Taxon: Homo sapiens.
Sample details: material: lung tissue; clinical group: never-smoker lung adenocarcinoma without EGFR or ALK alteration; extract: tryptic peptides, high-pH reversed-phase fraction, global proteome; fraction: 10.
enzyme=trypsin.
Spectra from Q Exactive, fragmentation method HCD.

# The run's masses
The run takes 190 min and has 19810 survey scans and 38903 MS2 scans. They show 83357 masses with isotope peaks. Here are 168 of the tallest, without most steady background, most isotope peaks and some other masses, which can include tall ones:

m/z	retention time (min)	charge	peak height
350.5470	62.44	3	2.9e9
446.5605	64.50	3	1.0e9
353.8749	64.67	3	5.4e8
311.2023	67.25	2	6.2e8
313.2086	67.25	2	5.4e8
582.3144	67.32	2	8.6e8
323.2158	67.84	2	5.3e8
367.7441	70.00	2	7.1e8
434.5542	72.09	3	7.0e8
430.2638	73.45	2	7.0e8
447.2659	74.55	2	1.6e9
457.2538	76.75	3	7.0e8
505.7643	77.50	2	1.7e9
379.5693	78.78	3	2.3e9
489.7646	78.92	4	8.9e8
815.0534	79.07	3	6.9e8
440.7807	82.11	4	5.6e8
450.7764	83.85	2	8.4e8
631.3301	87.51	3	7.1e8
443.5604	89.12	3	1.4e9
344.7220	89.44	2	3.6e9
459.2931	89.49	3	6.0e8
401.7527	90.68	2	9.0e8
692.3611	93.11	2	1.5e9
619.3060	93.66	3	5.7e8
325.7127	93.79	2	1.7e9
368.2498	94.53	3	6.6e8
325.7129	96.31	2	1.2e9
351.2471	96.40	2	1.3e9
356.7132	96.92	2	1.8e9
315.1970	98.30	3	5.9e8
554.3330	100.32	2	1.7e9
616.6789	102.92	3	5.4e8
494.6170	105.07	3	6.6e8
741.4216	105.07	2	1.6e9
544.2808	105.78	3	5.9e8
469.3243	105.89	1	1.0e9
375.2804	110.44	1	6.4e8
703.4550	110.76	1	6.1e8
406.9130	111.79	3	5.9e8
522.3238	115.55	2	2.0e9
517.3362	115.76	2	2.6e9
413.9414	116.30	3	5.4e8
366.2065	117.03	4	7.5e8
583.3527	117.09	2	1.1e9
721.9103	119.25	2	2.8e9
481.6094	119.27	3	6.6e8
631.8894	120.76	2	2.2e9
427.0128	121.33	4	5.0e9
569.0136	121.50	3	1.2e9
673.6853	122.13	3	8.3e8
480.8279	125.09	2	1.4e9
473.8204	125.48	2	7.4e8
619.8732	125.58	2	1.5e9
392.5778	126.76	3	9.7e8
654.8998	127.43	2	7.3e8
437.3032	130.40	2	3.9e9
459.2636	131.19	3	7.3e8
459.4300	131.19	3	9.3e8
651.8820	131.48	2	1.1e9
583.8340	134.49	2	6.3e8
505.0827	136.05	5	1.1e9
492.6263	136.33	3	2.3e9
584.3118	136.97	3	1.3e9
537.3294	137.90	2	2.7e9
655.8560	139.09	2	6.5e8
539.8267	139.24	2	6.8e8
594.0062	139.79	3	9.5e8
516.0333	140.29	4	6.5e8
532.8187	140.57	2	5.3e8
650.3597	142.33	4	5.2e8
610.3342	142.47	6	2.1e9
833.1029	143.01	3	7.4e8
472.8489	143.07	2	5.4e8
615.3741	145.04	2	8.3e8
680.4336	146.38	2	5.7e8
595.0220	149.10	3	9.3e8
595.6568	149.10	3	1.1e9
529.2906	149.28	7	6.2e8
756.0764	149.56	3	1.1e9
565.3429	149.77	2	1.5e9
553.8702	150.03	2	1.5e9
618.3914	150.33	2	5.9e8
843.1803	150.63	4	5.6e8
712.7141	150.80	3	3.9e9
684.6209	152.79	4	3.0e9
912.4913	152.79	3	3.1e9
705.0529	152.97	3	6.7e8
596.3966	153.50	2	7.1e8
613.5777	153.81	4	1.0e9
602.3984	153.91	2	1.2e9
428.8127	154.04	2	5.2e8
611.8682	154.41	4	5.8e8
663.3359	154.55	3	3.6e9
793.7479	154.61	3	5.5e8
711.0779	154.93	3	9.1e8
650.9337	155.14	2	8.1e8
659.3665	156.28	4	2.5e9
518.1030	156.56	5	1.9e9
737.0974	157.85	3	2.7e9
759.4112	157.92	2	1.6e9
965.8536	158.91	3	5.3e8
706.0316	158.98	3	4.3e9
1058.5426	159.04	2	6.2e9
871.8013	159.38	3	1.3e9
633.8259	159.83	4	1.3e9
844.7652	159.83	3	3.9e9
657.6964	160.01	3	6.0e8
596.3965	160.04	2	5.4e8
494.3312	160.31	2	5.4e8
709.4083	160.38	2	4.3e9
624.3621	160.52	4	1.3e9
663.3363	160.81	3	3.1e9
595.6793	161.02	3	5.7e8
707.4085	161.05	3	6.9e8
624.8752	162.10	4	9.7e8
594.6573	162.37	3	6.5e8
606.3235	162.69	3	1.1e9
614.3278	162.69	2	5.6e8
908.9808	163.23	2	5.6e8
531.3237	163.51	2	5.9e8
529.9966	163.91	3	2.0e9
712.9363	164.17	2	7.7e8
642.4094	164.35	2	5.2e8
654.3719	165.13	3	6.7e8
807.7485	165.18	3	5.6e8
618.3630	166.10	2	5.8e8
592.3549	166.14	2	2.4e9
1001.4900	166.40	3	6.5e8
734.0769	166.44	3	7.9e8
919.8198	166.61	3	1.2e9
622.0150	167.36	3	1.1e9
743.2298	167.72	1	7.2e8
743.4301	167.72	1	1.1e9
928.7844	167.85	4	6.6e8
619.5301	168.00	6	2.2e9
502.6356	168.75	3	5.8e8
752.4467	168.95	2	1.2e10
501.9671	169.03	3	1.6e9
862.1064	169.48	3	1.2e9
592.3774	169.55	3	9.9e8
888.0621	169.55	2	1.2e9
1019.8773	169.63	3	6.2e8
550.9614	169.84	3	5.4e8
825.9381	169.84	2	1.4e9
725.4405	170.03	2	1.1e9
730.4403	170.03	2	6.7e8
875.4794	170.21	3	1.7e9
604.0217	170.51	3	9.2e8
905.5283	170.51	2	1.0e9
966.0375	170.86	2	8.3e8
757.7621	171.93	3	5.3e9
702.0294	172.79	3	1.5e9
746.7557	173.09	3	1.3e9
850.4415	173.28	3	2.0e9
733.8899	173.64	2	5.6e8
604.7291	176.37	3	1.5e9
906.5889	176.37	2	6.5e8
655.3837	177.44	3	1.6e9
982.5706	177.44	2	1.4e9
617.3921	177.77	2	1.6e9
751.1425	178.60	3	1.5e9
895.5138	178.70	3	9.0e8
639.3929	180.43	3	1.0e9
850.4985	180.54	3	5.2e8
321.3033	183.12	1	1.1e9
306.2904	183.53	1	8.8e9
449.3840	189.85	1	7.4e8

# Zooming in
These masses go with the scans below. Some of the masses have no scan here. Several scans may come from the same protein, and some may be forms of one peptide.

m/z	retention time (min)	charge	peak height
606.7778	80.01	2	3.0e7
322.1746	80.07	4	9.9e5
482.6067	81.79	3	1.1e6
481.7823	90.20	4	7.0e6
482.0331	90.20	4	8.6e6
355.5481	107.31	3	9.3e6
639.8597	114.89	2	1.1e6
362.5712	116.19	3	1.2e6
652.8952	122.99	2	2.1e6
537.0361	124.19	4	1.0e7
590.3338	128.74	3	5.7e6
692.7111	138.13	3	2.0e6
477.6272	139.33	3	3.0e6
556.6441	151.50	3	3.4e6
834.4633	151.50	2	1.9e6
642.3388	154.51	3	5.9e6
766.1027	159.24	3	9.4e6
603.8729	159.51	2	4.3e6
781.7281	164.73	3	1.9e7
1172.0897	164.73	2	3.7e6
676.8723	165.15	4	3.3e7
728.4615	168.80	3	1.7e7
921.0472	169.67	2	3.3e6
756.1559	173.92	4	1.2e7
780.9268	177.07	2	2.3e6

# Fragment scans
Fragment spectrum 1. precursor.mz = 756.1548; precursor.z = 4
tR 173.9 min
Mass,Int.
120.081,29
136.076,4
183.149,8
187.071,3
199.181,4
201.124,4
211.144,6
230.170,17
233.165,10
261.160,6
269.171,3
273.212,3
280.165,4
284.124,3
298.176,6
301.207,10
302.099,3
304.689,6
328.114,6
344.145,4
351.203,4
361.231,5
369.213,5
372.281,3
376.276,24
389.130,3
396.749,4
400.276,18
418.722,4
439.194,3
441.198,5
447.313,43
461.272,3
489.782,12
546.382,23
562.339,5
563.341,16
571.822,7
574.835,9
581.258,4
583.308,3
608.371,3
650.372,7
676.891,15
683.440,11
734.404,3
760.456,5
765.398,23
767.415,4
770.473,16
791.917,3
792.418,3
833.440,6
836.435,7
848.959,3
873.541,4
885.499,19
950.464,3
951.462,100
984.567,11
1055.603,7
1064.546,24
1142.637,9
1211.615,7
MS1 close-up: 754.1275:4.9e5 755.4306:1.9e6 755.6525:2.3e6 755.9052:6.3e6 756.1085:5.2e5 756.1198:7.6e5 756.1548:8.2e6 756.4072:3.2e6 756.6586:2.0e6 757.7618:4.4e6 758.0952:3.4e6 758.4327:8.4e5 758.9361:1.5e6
Interpretation: (+229.16)-AVYSDADIFLLDDPLSAVDSHVAK(+229.16) selected as M+2 (99%)
Assignments:
Imm-F 120.081
Imm-Y 136.076
int. PL-CO 183.149
int. DA 187.071
int. LS 201.124
int. PL 211.144
whole tag 230.170
int. IF-CO 233.165
int. IF 261.160
a1 273.212
int. PLS-H2O 280.165
int. PLS 298.176
b1 301.207
int. DAD 302.099
int. DDP 328.114
int. LDD 344.145
int. PLSA 369.213
a2 372.281
y1 376.276
int. SDAD 389.130
b2 400.276
int. VDSH 439.194
int. LDDP 441.198
y2 447.313
y3 546.382
b3 563.341
y9++ 571.822
int. PLSAVD 583.308
b4 650.372
y11++ 676.891
y4 683.440
y12++ 734.404
b5 765.398
y5 770.473
y13++ 791.917
y13++ isotope 792.418
b6 836.435
y6 885.499
b7 951.462
y7 984.567
y8 1055.603
b8 1064.546
y9 1142.637
b9 1211.615

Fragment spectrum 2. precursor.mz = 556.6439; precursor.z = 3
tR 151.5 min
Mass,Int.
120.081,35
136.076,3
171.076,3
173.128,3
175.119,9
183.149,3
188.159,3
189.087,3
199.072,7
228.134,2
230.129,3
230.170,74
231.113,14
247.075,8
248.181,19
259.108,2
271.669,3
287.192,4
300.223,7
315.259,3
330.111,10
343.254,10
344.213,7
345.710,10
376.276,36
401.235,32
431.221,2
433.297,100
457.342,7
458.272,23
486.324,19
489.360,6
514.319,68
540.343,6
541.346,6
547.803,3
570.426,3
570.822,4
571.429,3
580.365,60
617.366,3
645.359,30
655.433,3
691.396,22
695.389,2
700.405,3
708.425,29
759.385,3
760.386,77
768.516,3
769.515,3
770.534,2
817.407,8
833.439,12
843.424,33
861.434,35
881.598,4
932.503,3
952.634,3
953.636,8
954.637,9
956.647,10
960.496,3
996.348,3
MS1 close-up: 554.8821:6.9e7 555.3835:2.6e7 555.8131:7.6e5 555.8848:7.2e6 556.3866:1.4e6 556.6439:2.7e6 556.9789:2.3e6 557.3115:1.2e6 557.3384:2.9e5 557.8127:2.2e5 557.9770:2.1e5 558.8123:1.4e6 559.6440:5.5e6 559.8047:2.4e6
Interpretation: (+229.16)-NGIMDTVQFGK(+229.16) (99%)
Assignments:
Imm-F 120.081
int. VQ 228.134
whole tag 230.170
int. MD 247.075
b1 344.213
y1 376.276
b2 401.235
y2 433.297
a3 486.324
b3 514.319
y3 580.365
a4 617.366
b4 645.359
y4-NH3 691.396
y4 708.425
b5 760.386
a6 833.439
b6-H2O 843.424
b6 861.434
a7 932.503
b7 960.496

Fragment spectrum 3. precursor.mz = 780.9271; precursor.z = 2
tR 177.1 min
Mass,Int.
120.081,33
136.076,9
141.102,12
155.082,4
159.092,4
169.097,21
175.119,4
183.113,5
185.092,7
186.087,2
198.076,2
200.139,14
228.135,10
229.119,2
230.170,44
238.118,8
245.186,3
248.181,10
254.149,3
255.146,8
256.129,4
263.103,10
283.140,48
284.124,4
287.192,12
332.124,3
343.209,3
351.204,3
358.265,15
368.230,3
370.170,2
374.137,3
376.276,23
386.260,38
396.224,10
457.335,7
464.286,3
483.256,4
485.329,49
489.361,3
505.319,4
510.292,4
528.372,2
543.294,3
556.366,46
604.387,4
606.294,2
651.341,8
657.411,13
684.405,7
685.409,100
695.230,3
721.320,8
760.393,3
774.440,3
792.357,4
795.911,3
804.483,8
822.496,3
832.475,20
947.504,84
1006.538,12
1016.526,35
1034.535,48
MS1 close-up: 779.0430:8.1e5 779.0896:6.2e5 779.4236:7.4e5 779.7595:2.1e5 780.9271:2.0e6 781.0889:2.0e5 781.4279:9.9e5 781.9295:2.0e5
Interpretation: (+229.16)-GVVAEFDSPANLI (99%)
Assignments:
Imm-F 120.081
int. PA-CO 141.102
int. PA 169.097
int. SP 185.092
int. AN 186.087
int. NL-CO 200.139
int. NL 228.135
whole tag 230.170
int. SPA-H2O 238.118
y2 245.186
int. SPA 256.129
int. FD 263.103
int. PAN 283.140
b1 287.192
a2 358.265
int. SPAN 370.170
b2 386.260
int. PANL 396.224
a3 457.335
b3 485.329
y5-NH3 510.292
a4 528.372
b4 556.366
a5 657.411
b5 685.409
a6 804.483
b6 832.475
b7 947.504
a8 1006.538
b8-H2O 1016.526
b8 1034.535

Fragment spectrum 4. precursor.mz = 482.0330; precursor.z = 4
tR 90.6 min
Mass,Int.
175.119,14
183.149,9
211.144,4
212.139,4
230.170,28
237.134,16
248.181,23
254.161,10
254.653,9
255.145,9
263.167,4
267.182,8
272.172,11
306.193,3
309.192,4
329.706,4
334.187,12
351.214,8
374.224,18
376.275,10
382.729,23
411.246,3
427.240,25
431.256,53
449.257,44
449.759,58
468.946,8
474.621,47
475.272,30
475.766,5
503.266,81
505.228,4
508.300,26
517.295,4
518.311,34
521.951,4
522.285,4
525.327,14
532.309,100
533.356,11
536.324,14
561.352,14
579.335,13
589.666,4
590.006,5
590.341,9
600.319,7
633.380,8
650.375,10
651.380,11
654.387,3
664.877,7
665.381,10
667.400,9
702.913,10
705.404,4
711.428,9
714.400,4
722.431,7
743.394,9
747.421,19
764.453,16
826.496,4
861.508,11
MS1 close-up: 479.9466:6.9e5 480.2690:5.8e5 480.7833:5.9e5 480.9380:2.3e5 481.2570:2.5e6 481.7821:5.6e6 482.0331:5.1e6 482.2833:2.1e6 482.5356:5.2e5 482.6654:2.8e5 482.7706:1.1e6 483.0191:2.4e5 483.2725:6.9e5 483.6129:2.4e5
Interpretation: (+229.16)-SGEPPRPLPPAAPRPR selected as M+1 (99%)
Assignments:
y1 175.119
int. PL-CO 183.149
int. PL 211.144
whole tag 230.170
y2-H2O 254.161
y4-NH3++ 254.653
y2-NH3 255.145
y4++ 263.167
y2 272.172
int. PPR 351.214
b2 374.224
y7++ 382.729
y3-NH3 411.246
b6++ 427.240
y8++ 431.256
y13+++ 474.621
a3 475.272
b7++ 475.766
b3 503.266
y4-NH3 508.300
y4 525.327
b8++ 532.309
y10++ 536.324
int. PPRPL 561.352
y5-NH3 579.335
int. PPAAPR 590.341
b4 600.319
y6-NH3 650.375
y6-NH3 isotope 651.380
y12-NH3++ 654.387
b11++ 664.877
b11++ isotope 665.381
y6 667.400
y13-NH3++ 702.913
y13++ 711.428
y7-NH3 747.421
y7 764.453
y8 861.508

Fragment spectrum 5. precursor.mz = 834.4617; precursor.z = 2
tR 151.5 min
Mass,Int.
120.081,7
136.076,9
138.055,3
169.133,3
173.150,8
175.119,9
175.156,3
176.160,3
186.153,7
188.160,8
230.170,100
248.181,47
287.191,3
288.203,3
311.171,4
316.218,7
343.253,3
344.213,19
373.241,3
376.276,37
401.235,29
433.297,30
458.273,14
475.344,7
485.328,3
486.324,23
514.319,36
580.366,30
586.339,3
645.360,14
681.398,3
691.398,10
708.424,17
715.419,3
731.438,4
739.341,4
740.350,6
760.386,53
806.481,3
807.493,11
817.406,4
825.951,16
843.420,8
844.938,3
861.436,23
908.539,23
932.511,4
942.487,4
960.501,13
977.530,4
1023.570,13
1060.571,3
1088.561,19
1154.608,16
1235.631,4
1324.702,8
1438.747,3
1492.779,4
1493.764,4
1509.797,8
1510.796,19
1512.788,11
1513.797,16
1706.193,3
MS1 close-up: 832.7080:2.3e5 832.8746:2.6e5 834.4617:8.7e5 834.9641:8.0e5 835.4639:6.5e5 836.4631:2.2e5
Same neutral mass as scan 2, at another charge and at about the same time. The peaks in common include scan 2's b4, b5, b6, b7, y1, y2, y3 and y4.
Interpretation: (+229.16)-NGIMDTVQFGK(+229.16) (99%)
Assignments:
Imm-F 120.081
whole tag 230.170
a1 316.218
b1 344.213
a2 373.241
y1 376.276
b2 401.235
y2 433.297
a3 486.324
b3 514.319
y3 580.366
b4 645.360
y4-NH3 691.398
y4 708.424
b5 760.386
y5 807.493
parent-NH3++ 825.951
b6-H2O 843.420
b6 861.436
y6 908.539
a7 932.511
b7-H2O 942.487
b7 960.501
y7 1023.570
a8 1060.571
b8 1088.561
y8 1154.608
b9 1235.631
y10 1324.702

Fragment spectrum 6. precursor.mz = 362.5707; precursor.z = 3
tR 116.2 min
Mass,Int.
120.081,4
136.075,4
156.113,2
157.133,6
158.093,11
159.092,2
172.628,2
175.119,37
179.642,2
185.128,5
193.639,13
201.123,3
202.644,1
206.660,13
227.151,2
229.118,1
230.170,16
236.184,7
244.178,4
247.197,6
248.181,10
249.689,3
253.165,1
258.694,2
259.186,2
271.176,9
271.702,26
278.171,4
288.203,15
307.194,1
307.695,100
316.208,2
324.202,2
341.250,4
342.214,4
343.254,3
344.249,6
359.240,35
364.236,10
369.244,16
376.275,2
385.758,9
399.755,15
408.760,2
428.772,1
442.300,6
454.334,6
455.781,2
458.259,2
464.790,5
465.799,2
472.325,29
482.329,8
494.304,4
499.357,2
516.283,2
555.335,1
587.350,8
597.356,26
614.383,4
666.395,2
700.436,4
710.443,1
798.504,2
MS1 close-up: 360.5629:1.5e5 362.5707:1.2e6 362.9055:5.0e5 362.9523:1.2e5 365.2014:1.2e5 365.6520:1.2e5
Interpretation: (+229.16)-RLDIALR (99%)
Assignments:
int. IA-CO 157.133
y1-NH3 158.093
y1 175.119
int. IA 185.128
b1++ 193.639
int. LD-CO 201.123
int. LD 229.118
whole tag 230.170
y2-NH3 271.176
y2 288.203
b3++ 307.695
y3-NH3 342.214
y3 359.240
b4++ 364.236
b5++ 399.755
y4 472.325
b2-NH3 482.329
b2 499.357
y5 587.350
b3-NH3 597.356
b3 614.383
y6 700.436
b4-NH3 710.443
b5 798.504

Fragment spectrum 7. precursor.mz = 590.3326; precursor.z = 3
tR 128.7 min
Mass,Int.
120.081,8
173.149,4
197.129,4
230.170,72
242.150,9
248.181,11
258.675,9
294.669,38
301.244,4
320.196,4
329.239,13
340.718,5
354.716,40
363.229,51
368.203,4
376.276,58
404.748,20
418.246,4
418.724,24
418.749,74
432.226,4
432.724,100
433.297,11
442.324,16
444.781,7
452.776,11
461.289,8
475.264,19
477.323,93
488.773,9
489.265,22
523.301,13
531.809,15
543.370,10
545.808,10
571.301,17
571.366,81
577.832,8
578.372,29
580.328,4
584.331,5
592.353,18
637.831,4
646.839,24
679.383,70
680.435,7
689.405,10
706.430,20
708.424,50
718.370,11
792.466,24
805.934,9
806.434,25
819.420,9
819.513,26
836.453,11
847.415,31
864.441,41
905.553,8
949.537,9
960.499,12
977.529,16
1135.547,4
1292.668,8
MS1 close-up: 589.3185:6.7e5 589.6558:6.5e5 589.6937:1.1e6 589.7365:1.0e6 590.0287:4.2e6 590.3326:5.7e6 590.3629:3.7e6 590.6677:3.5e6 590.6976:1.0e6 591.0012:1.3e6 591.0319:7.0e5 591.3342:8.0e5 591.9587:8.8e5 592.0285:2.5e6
Interpretation: (+229.16)-SRDFEIISDTK(+229.16) (99%)
Assignments:
Imm-F 120.081
whole tag 230.170
b3++ 294.669
b4++ 368.203
y1 376.276
b5++ 432.724
y2 477.323
b6++ 489.265
b7++ 545.808
b3-NH3 571.301
parent-H2O+++ 584.331
y3 592.353
b9-H2O++ 637.831
b9++ 646.839
y4 679.383
b4-NH3 718.370
y5 792.466
b5-NH3 847.415
b5 864.441
y6 905.553
b6-NH3 960.499
b6 977.529
b9 1292.668

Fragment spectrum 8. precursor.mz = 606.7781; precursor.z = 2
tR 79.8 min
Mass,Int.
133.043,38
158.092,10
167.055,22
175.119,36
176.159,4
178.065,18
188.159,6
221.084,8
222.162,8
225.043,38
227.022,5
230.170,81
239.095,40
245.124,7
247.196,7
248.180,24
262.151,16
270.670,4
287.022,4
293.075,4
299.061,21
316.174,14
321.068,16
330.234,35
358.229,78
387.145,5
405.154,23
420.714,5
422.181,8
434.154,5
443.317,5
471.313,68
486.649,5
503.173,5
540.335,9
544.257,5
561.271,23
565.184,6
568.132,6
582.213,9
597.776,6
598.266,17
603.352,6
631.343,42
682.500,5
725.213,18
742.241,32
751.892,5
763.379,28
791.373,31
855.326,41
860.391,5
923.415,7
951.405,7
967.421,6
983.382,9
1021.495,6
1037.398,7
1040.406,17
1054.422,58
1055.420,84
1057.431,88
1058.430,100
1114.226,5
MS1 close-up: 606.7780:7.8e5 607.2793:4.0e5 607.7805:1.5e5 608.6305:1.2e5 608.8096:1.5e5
Interpretation: (+229.16)-QIC(+57.02)C(+57.02)C(+57.02)SR (99%)
Assignments:
Imm-C(cam) 133.043
y1-NH3 158.092
y1 175.119
whole tag 230.170
y2-NH3 245.124
y2 262.151
a1 330.234
b1 358.229
y3-NH3 405.154
y3 422.181
int. IC(+57.02)C(+57.02) 434.154
a2 443.317
b2 471.313
y4-NH3 565.184
int. C(+57.02)C(+57.02)C(+57.02)S 568.132
y4 582.213
parent-H2O++ 597.776
parent-NH3++ 598.266
a3 603.352
b3 631.343
y5-NH3 725.213
y5 742.241
a4 763.379
b4 791.373
y6 855.326
a5 923.415
b5 951.405

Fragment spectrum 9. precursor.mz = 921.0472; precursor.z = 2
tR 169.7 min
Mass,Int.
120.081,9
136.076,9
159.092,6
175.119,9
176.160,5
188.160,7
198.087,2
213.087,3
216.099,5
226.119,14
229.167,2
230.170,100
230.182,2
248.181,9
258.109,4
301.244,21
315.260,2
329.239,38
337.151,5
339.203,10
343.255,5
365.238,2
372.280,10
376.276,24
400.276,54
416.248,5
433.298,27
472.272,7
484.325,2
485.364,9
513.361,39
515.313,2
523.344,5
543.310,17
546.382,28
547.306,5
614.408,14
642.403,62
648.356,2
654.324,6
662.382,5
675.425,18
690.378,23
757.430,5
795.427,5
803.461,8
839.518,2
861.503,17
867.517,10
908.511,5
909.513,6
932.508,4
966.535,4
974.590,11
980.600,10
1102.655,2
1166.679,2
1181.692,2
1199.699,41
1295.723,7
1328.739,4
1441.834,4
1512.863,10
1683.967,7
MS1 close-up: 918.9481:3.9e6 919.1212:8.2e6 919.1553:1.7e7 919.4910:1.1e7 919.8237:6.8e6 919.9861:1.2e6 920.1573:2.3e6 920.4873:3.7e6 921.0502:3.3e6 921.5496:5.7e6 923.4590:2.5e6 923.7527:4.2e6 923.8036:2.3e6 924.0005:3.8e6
Interpretation: (+229.16)-VALEPQLWELGK(+229.16) (99%)
Assignments:
Imm-W 159.092
int. PQ 226.119
whole tag 230.170
a1 301.244
b1 329.239
int. PQL 339.203
a2 372.280
y1 376.276
b2 400.276
y2 433.298
a3 485.364
b3 513.361
y7-NH3++ 543.310
y3 546.382
a4 614.408
b4 642.403
int. PQLWE 654.324
y4 675.425
a6 839.518
y5 861.503
b6 867.517
y6 974.590
b7 980.600
y7 1102.655
b8 1166.679
y8-H2O 1181.692
y8 1199.699
b9 1295.723
y9 1328.739
y10 1441.834
y11 1512.863

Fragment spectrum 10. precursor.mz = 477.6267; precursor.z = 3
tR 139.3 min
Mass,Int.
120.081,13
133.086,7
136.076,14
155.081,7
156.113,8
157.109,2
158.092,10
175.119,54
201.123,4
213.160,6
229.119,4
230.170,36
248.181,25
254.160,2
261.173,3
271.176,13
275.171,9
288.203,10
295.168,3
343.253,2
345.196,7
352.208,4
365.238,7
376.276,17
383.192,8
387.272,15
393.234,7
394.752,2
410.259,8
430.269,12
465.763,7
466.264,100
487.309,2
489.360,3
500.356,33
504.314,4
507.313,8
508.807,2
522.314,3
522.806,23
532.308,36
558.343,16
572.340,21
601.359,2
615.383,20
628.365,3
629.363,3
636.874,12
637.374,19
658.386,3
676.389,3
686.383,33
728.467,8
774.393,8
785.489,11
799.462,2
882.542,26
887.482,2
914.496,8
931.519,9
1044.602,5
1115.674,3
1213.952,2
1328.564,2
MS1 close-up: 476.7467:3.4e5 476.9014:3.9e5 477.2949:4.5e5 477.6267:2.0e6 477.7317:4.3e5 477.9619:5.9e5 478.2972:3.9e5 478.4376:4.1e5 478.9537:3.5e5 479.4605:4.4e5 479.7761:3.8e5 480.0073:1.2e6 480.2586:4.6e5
Interpretation: (+229.16)-YRPGLDLVLR (99%)
Assignments:
Imm-Y 136.076
int. PG 155.081
y1-H2O 157.109
y1-NH3 158.092
y1 175.119
int. LD-CO 201.123
int. LV 213.160
int. LD 229.119
whole tag 230.170
int. RP 254.160
y2-NH3 271.176
b2++ 275.171
y2 288.203
b4++ 352.208
a1 365.238
int. PGLD 383.192
y3 387.272
b1 393.234
b6++ 466.264
y4 500.356
b7++ 522.806
b2-NH3 532.308
b8++ 572.340
y5 615.383
b3-NH3 629.363
b4-NH3 686.383
y6 728.467
y7 785.489
b5-NH3 799.462
y8 882.542
b6-NH3 914.496
b6 931.519
b7 1044.602

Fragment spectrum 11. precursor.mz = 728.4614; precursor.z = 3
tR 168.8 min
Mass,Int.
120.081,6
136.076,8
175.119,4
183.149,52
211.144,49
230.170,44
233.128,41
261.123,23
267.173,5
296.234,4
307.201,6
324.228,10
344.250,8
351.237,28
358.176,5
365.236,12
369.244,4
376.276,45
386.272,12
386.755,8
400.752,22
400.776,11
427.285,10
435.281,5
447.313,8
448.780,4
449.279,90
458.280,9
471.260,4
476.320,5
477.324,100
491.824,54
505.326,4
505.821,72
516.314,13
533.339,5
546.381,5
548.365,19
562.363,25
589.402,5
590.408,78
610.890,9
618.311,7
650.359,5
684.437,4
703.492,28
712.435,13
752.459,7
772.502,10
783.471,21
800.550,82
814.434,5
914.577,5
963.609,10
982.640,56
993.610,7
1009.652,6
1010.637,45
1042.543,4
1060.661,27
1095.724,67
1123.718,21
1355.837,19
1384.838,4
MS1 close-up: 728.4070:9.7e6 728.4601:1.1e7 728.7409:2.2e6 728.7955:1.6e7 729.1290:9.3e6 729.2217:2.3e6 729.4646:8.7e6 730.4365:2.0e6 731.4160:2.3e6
Interpretation: (+229.16)-RFPVAPLIPYPLITK(+229.16) (99%)
Assignments:
Imm-F 120.081
Imm-Y 136.076
int. PL-CO 183.149
int. PL 211.144
whole tag 230.170
int. PY-CO 233.128
int. PY 261.123
b2++ 267.173
int. PLI 324.228
int. PYP 358.176
b4++ 365.236
y1 376.276
b1 386.272
b5++ 400.752
y5++ 400.776
b6++ 449.279
int. IPYP 471.260
y2 477.324
b7++ 505.821
b2-NH3 516.314
b2 533.339
b8++ 562.363
y3 590.408
b9++ 610.890
y4 703.492
b4-NH3 712.435
b5-NH3 783.471
y5 800.550
y6 963.609
a7 982.640
b7-NH3 993.610
b7 1010.637
y7 1060.661
a8 1095.724
b8 1123.718

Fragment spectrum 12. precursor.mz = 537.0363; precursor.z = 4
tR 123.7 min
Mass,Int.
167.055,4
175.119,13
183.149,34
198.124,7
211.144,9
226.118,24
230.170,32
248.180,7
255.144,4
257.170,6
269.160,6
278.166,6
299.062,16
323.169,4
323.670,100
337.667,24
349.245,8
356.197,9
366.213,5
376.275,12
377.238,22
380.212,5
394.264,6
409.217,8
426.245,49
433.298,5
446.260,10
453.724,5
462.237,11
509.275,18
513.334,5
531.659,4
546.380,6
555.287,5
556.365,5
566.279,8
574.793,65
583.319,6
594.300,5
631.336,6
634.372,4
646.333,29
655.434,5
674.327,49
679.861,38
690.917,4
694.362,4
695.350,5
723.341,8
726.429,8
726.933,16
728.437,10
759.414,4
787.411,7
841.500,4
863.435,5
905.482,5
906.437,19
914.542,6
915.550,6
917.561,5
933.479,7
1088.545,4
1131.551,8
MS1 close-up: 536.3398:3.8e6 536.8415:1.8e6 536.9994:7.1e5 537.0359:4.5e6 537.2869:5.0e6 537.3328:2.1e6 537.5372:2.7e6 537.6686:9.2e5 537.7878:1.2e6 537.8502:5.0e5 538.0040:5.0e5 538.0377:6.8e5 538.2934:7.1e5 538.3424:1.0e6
Interpretation: (+229.16)-FC(+57.02)HLPIPQPDREPPGR (99%)
Assignments:
y1 175.119
int. LP-CO 183.149
int. PQ-CO 198.124
int. LP 211.144
int. PQ 226.118
whole tag 230.170
int. PQP 323.169
b3++ 337.667
a1 349.245
y6++ 356.197
b1 377.238
y4-NH3 409.217
y4 426.245
y8-NH3++ 453.724
y8++ 462.237
a2 509.275
y5 555.287
y10-NH3++ 566.279
y10++ 574.793
int. PQPDR 594.300
y11++ 631.336
a3 646.333
b3 674.327
y12++ 679.861
y6-NH3 694.362
int. PQPDRE 723.341
a4 759.414
b4 787.411
y8-NH3 906.437
y10-NH3 1131.551

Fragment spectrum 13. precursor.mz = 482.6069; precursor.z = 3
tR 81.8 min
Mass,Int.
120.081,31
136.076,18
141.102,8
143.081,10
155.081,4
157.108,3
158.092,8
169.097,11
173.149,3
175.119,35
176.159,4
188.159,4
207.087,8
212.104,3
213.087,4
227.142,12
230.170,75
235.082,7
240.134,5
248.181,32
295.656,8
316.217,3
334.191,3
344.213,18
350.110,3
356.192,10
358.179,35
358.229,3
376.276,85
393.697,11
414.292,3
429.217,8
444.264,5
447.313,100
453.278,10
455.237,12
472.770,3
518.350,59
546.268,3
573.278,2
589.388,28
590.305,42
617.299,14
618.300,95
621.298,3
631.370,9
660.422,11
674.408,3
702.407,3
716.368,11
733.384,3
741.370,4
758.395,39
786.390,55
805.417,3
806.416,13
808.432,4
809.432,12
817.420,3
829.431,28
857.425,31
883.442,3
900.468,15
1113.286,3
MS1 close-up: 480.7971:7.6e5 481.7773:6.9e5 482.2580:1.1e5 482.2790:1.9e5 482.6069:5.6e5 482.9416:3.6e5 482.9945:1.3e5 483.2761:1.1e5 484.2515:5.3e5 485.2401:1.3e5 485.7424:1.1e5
Interpretation: RPGGSYPAAAAAK(+229.16) (99%)
Assignments:
Imm-Y 136.076
int. PA-CO 141.102
int. AA 143.081
int. PG 155.081
int. PA 169.097
int. PGG 212.104
whole tag 230.170
int. PAA 240.134
b7++ 358.179
y1 376.276
b8++ 393.697
b9++ 429.217
y2 447.313
b5 455.237
y3 518.350
y4 589.388
a6 590.305
b6 618.300
y5 660.422
a8 758.395
b8 786.390
a9 829.431
b9 857.425

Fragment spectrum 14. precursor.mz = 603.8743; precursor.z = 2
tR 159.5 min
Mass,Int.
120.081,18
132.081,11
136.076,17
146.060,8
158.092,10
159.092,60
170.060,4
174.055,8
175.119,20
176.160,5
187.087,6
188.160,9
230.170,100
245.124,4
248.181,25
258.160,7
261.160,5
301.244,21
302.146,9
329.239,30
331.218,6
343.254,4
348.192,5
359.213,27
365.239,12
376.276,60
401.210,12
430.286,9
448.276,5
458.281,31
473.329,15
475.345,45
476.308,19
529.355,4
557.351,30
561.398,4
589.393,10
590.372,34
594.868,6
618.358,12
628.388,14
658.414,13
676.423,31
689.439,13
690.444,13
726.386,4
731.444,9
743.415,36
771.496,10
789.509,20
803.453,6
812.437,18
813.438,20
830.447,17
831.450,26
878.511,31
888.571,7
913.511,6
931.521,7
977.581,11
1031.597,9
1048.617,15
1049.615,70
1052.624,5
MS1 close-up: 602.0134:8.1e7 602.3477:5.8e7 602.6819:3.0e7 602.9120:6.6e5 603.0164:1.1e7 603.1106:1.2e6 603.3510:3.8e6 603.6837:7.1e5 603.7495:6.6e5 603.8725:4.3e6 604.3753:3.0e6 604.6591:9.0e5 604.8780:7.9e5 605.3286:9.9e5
Interpretation: (+229.16)-VFISLVGSR (99%)
Assignments:
Imm-F 120.081
y1-NH3 158.092
y1 175.119
whole tag 230.170
y2-NH3 245.124
a1 301.244
y3-NH3 302.146
b1 329.239
int. FIS 348.192
b2 476.308
a3 561.398
b3 589.393
parent-H2O++ 594.868
y6 618.358
b4-H2O 658.414
b4 676.423
y7 731.444
b5-H2O 771.496
b5 789.509
y8 878.511
b6 888.571

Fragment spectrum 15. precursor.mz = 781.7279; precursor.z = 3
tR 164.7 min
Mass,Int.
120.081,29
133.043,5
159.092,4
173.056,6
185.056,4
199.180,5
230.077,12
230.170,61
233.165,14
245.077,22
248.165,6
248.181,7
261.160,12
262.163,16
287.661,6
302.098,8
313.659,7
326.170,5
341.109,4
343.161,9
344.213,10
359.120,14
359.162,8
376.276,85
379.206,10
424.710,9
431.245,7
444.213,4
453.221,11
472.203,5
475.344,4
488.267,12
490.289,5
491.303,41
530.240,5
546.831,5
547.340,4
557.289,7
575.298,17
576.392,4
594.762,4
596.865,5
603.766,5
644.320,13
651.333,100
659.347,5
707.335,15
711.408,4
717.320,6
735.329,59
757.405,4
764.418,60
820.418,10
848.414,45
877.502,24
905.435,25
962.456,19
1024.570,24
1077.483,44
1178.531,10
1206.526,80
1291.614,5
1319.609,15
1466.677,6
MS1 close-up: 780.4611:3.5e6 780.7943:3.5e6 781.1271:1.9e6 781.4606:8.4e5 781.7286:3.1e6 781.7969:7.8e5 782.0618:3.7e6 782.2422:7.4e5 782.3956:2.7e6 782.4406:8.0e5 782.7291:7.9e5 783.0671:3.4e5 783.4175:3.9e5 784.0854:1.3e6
Interpretation: (+229.16)-NSGSC(+57.02)LGGDEIFLLC(+57.02)DK(+229.16) (99%)
Assignments:
Imm-F 120.081
Imm-C(cam) 133.043
int. GD 173.056
int. GGD 230.077
whole tag 230.170
int. IF-CO 233.165
int. DE 245.077
int. IF 261.160
int. GDE 302.098
y3++ 326.170
int. LGGD 343.161
b1 344.213
int. GGDE 359.120
y1 376.276
b2 431.245
b3 488.267
y2 491.303
b4-H2O 557.289
b4 575.298
y3 651.333
a5 707.335
b5-H2O 717.320
b5 735.329
y4 764.418
a6 820.418
b6 848.414
y5 877.502
b7 905.435
b8 962.456
y6 1024.570
b9 1077.483
a10 1178.531
b10 1206.526
a11 1291.614
b11 1319.609
b12 1466.677

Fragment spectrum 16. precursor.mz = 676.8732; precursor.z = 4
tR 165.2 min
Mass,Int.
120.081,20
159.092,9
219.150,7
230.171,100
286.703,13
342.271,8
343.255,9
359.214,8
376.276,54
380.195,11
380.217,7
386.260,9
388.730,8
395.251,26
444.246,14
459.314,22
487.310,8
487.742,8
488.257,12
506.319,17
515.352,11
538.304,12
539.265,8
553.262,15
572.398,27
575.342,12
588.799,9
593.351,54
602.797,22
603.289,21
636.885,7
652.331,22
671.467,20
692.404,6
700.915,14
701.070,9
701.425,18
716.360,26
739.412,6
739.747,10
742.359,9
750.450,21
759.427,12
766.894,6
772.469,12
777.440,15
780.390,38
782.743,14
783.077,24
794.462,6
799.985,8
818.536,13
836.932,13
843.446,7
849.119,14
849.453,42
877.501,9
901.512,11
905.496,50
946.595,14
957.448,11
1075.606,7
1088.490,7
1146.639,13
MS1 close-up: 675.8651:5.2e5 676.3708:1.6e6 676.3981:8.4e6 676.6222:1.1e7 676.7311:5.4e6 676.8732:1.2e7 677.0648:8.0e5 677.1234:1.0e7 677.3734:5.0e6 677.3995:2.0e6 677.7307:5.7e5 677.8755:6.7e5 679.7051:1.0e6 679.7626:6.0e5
Interpretation: (+229.16)-EEDRSQMVVQQLLEAWRK(+229.16) selected as M+1 (99%)
Assignments:
Imm-W 159.092
whole tag 230.171
b1 359.214
y1 376.276
b4++ 380.195
y4++ 395.251
b6++ 487.742
b2 488.257
y2-NH3 515.352
b7++ 553.262
b8++ 602.797
b3 603.289
y8++ 636.885
b9++ 652.331
y9-NH3++ 692.404
y9++ 700.915
y15+++ 701.070
y3-NH3 701.425
b10++ 716.360
y16+++ 739.412
y16+++ isotope 739.747
b4-NH3 742.359
y10++ 750.450
y4-NH3 772.469
b11++ 780.390
y11++ 799.985
b12++ 836.932
y5-NH3 901.512
b6-NH3 957.448
b7-NH3 1088.490

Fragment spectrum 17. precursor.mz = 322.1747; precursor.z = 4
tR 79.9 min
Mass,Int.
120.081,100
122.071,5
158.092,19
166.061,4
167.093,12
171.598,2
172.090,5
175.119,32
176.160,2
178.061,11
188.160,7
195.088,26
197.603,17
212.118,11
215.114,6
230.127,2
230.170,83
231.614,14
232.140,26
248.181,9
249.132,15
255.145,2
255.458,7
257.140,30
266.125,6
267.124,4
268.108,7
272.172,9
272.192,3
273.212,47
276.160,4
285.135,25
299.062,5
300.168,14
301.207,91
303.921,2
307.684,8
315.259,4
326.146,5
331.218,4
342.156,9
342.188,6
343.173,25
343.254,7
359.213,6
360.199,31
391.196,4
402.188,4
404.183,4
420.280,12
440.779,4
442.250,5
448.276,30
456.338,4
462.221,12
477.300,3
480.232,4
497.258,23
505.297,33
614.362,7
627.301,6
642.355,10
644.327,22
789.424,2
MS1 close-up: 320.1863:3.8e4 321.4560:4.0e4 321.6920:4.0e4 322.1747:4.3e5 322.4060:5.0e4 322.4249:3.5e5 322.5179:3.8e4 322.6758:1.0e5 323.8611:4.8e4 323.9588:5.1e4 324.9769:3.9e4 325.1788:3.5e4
Interpretation: (+229.16)-AFGHFHQGR (99%)
Assignments:
Imm-F 120.081
y1-NH3 158.092
int. GH-CO 167.093
y3-NH3++ 172.090
y1 175.119
int. GH 195.088
y2-NH3 215.114
whole tag 230.170
y2 232.140
y4++ 249.132
int. HF-CO 257.140
int. HQ 266.125
a1 273.212
int. HF 285.135
b1 301.207
int. FGH 342.156
y3-H2O 342.188
y3-NH3 343.173
y3 360.199
y6++ 391.196
a2 420.280
b2 448.276
a3 477.300
y4-NH3 480.232
y4 497.258
b3 505.297
a4 614.362
y5-NH3 627.301
b4 642.355
y5 644.327
b5 789.424

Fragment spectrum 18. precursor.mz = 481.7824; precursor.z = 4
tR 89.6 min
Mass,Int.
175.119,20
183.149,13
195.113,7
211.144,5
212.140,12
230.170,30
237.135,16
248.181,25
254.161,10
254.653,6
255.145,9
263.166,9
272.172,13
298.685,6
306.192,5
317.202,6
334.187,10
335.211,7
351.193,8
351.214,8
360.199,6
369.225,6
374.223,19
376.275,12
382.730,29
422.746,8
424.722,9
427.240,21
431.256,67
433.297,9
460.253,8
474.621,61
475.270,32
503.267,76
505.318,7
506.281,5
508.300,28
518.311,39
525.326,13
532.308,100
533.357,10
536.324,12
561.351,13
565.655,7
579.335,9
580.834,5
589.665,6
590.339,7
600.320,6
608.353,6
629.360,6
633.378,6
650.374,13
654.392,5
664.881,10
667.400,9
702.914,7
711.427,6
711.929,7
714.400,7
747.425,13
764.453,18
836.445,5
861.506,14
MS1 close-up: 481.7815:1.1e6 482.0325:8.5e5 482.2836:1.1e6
Interpretation: (+229.16)-SGEPPRPLPPAAPRPR (99%)
Assignments:
y1 175.119
int. PL-CO 183.149
int. PP 195.113
int. PL 211.144
whole tag 230.170
y2-H2O 254.161
y4-NH3++ 254.653
y2-NH3 255.145
y4++ 263.166
y2 272.172
y5++ 298.685
b1 317.202
int. PPR 351.214
b2 374.223
y7++ 382.730
y8-NH3++ 422.746
b6++ 427.240
y8++ 431.256
y13+++ 474.621
a3 475.270
b3 503.267
y4-NH3 508.300
y4 525.326
b8++ 532.308
y10++ 536.324
int. PPRPL 561.351
y5-NH3 579.335
b9++ 580.834
int. PPAAPR 590.339
b4 600.320
b10++ 629.360
y6-NH3 650.374
y12-NH3++ 654.392
b11++ 664.881
y6 667.400
y13-NH3++ 702.914
y13++ 711.427
y13++ isotope 711.929
y7-NH3 747.425
y7 764.453
b6-NH3 836.445
y8 861.506

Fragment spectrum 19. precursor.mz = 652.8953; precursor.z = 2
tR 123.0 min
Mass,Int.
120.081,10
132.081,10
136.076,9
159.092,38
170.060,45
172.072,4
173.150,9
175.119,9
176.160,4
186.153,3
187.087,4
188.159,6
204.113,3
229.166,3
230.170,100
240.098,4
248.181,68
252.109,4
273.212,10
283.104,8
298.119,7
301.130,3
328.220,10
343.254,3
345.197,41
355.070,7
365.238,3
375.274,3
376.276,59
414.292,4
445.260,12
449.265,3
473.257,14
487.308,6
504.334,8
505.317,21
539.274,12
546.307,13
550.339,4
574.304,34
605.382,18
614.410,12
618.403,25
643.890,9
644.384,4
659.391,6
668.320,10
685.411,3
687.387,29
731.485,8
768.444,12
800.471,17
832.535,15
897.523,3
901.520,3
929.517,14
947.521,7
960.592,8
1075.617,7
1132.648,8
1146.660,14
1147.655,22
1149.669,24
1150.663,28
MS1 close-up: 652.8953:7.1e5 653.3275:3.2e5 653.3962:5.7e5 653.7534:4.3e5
Interpretation: (+229.16)-DQTILEK(+229.16) (99%)
Assignments:
whole tag 230.170
int. TIL 328.220
b1 345.197
y1 376.276
a2 445.260
b2 473.257
y2-H2O 487.308
y2 505.317
a3 546.307
b3 574.304
y3 618.403
parent-H2O++ 643.890
parent-NH3++ 644.384
a4 659.391
b4 687.387
y4 731.485
b5 800.471
y5 832.535
a6 901.520
b6 929.517
y6 960.592

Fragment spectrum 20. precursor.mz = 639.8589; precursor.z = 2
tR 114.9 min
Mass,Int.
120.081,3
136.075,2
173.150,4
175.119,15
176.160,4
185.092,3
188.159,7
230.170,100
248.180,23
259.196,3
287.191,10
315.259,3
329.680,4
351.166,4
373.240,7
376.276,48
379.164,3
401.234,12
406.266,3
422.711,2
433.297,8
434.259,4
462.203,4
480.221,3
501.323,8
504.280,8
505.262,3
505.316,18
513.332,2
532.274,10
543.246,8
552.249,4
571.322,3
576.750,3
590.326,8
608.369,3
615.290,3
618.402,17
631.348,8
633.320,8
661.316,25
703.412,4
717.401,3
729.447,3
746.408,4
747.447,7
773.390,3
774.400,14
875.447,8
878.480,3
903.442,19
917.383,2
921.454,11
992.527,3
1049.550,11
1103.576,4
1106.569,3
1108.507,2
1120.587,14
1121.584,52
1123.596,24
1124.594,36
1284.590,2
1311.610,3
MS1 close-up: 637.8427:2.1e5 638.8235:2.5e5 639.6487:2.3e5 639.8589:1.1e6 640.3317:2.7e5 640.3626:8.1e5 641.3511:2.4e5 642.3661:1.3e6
Interpretation: (+229.16)-GNMELEK(+229.16) (99%)
Assignments:
whole tag 230.170
a1 259.196
b1 287.191
a2 373.240
y1 376.276
b2 401.234
a3 504.280
y2 505.316
b3 532.274
y3 618.402
parent-NH3++ 631.348
a4 633.320
b4 661.316
a5 746.408
y4 747.447
b5 774.400
a6 875.447
y5 878.480
b6 903.442
y6 992.527

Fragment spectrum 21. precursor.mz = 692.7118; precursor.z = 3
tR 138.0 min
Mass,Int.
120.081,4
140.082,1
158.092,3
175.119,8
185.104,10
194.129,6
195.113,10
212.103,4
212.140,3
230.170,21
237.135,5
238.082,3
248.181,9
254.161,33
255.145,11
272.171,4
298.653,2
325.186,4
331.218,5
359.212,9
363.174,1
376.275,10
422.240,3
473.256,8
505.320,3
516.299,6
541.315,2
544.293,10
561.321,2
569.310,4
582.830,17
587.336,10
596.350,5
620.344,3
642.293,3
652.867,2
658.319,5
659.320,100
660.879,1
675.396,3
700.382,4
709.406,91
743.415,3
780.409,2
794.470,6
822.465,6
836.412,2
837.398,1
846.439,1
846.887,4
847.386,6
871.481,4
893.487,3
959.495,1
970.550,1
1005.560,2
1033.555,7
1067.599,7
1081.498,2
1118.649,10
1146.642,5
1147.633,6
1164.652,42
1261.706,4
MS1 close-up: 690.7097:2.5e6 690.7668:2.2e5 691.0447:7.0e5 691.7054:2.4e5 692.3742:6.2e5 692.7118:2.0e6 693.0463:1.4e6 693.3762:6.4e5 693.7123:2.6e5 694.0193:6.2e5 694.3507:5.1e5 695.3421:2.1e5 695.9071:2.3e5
Interpretation: (+229.16)-ENADPRPPVQFPNLPR (99%)
Assignments:
Imm-F 120.081
y1-NH3 158.092
y1 175.119
int. PP 195.113
int. PN 212.103
whole tag 230.170
y2-H2O 254.161
y2-NH3 255.145
y2 272.171
int. PVQ 325.186
a1 331.218
b1 359.212
int. PPVQ 422.240
b2 473.256
a3 516.299
b3 544.293
int. PPVQF 569.310
y10++ 582.830
y5 596.350
b4-NH3 642.293
b4 659.320
y11++ 660.879
int. PRPPVQ 675.396
y12++ 709.406
y6 743.415
b12-H2O++ 780.409
b13++ 846.439
y7 871.481
y8 970.550
y9 1067.599
y10-NH3 1147.633
y10 1164.652

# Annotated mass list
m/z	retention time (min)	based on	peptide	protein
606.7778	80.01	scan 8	(+229.16)-QIC(+57.02)C(+57.02)C(+57.02)SR	LTBP2 (or a close relative)
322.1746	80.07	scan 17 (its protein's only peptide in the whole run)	(+229.16)-AFGHFHQGR	MTMR11 (rests on one peptide)
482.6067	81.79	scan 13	RPGGSYPAAAAAK(+229.16)	LTBP2
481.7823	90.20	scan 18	(+229.16)-SGEPPRPLPPAAPRPR	LTBP2
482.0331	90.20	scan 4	(+229.16)-SGEPPRPLPPAAPRPR selected as M+1	LTBP2
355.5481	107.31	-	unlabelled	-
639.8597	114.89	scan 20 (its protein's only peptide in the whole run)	(+229.16)-GNMELEK(+229.16)	ITSN2 (rests on one peptide)
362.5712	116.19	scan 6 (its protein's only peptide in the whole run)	(+229.16)-RLDIALR	IQGAP3 (rests on one peptide)
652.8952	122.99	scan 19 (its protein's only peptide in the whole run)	(+229.16)-DQTILEK(+229.16)	FAM76B (rests on one peptide)
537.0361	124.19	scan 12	(+229.16)-FC(+57.02)HLPIPQPDREPPGR	LTBP2
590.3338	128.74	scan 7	(+229.16)-SRDFEIISDTK(+229.16)	ABCC3
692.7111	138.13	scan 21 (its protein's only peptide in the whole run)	(+229.16)-ENADPRPPVQFPNLPR	DDI2 (rests on one peptide)
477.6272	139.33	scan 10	(+229.16)-YRPGLDLVLR	ABCC3
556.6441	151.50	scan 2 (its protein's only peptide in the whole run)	(+229.16)-NGIMDTVQFGK(+229.16)	APOOL (rests on one peptide)
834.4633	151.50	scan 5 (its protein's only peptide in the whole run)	(+229.16)-NGIMDTVQFGK(+229.16)	APOOL (rests on one peptide)
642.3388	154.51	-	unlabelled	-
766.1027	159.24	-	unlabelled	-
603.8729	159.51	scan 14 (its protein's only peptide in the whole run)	(+229.16)-VFISLVGSR	USH1C (rests on one peptide)
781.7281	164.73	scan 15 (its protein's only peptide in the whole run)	(+229.16)-NSGSC(+57.02)LGGDEIFLLC(+57.02)DK(+229.16)	RELA (rests on one peptide)
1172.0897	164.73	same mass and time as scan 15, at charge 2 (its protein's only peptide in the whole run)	(+229.16)-NSGSC(+57.02)LGGDEIFLLC(+57.02)DK(+229.16)	RELA (rests on one peptide)
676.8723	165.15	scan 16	(+229.16)-EEDRSQMVVQQLLEAWRK(+229.16) selected as M+1	ABCC3
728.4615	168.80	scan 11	(+229.16)-RFPVAPLIPYPLITK(+229.16)	RBM25
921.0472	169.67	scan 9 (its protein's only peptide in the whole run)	(+229.16)-VALEPQLWELGK(+229.16)	LPCAT4 (rests on one peptide)
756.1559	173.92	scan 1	(+229.16)-AVYSDADIFLLDDPLSAVDSHVAK(+229.16) selected as M+2	ABCC3
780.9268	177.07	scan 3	(+229.16)-GVVAEFDSPANLI	ABCC3

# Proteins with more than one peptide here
- Scans 1, 3, 7, 10 and 16: 5 peptides of ATP-binding cassette sub-family C member 3 (ABCC3, O15438). These scans cover residues 245-262, 764-787, 1167-1177, 1298-1307 and 1499-1511 of its 1527 residues.
- Scans 4, 8, 12, 13 and 18: 4 peptides of Latent-transforming growth factor beta-binding protein 2 (LTBP2, Q14767). These scans cover residues 55-67, 426-441, 533-548 and 694-700 of its 1821 residues. 1 of the peptides could also come from a close relative.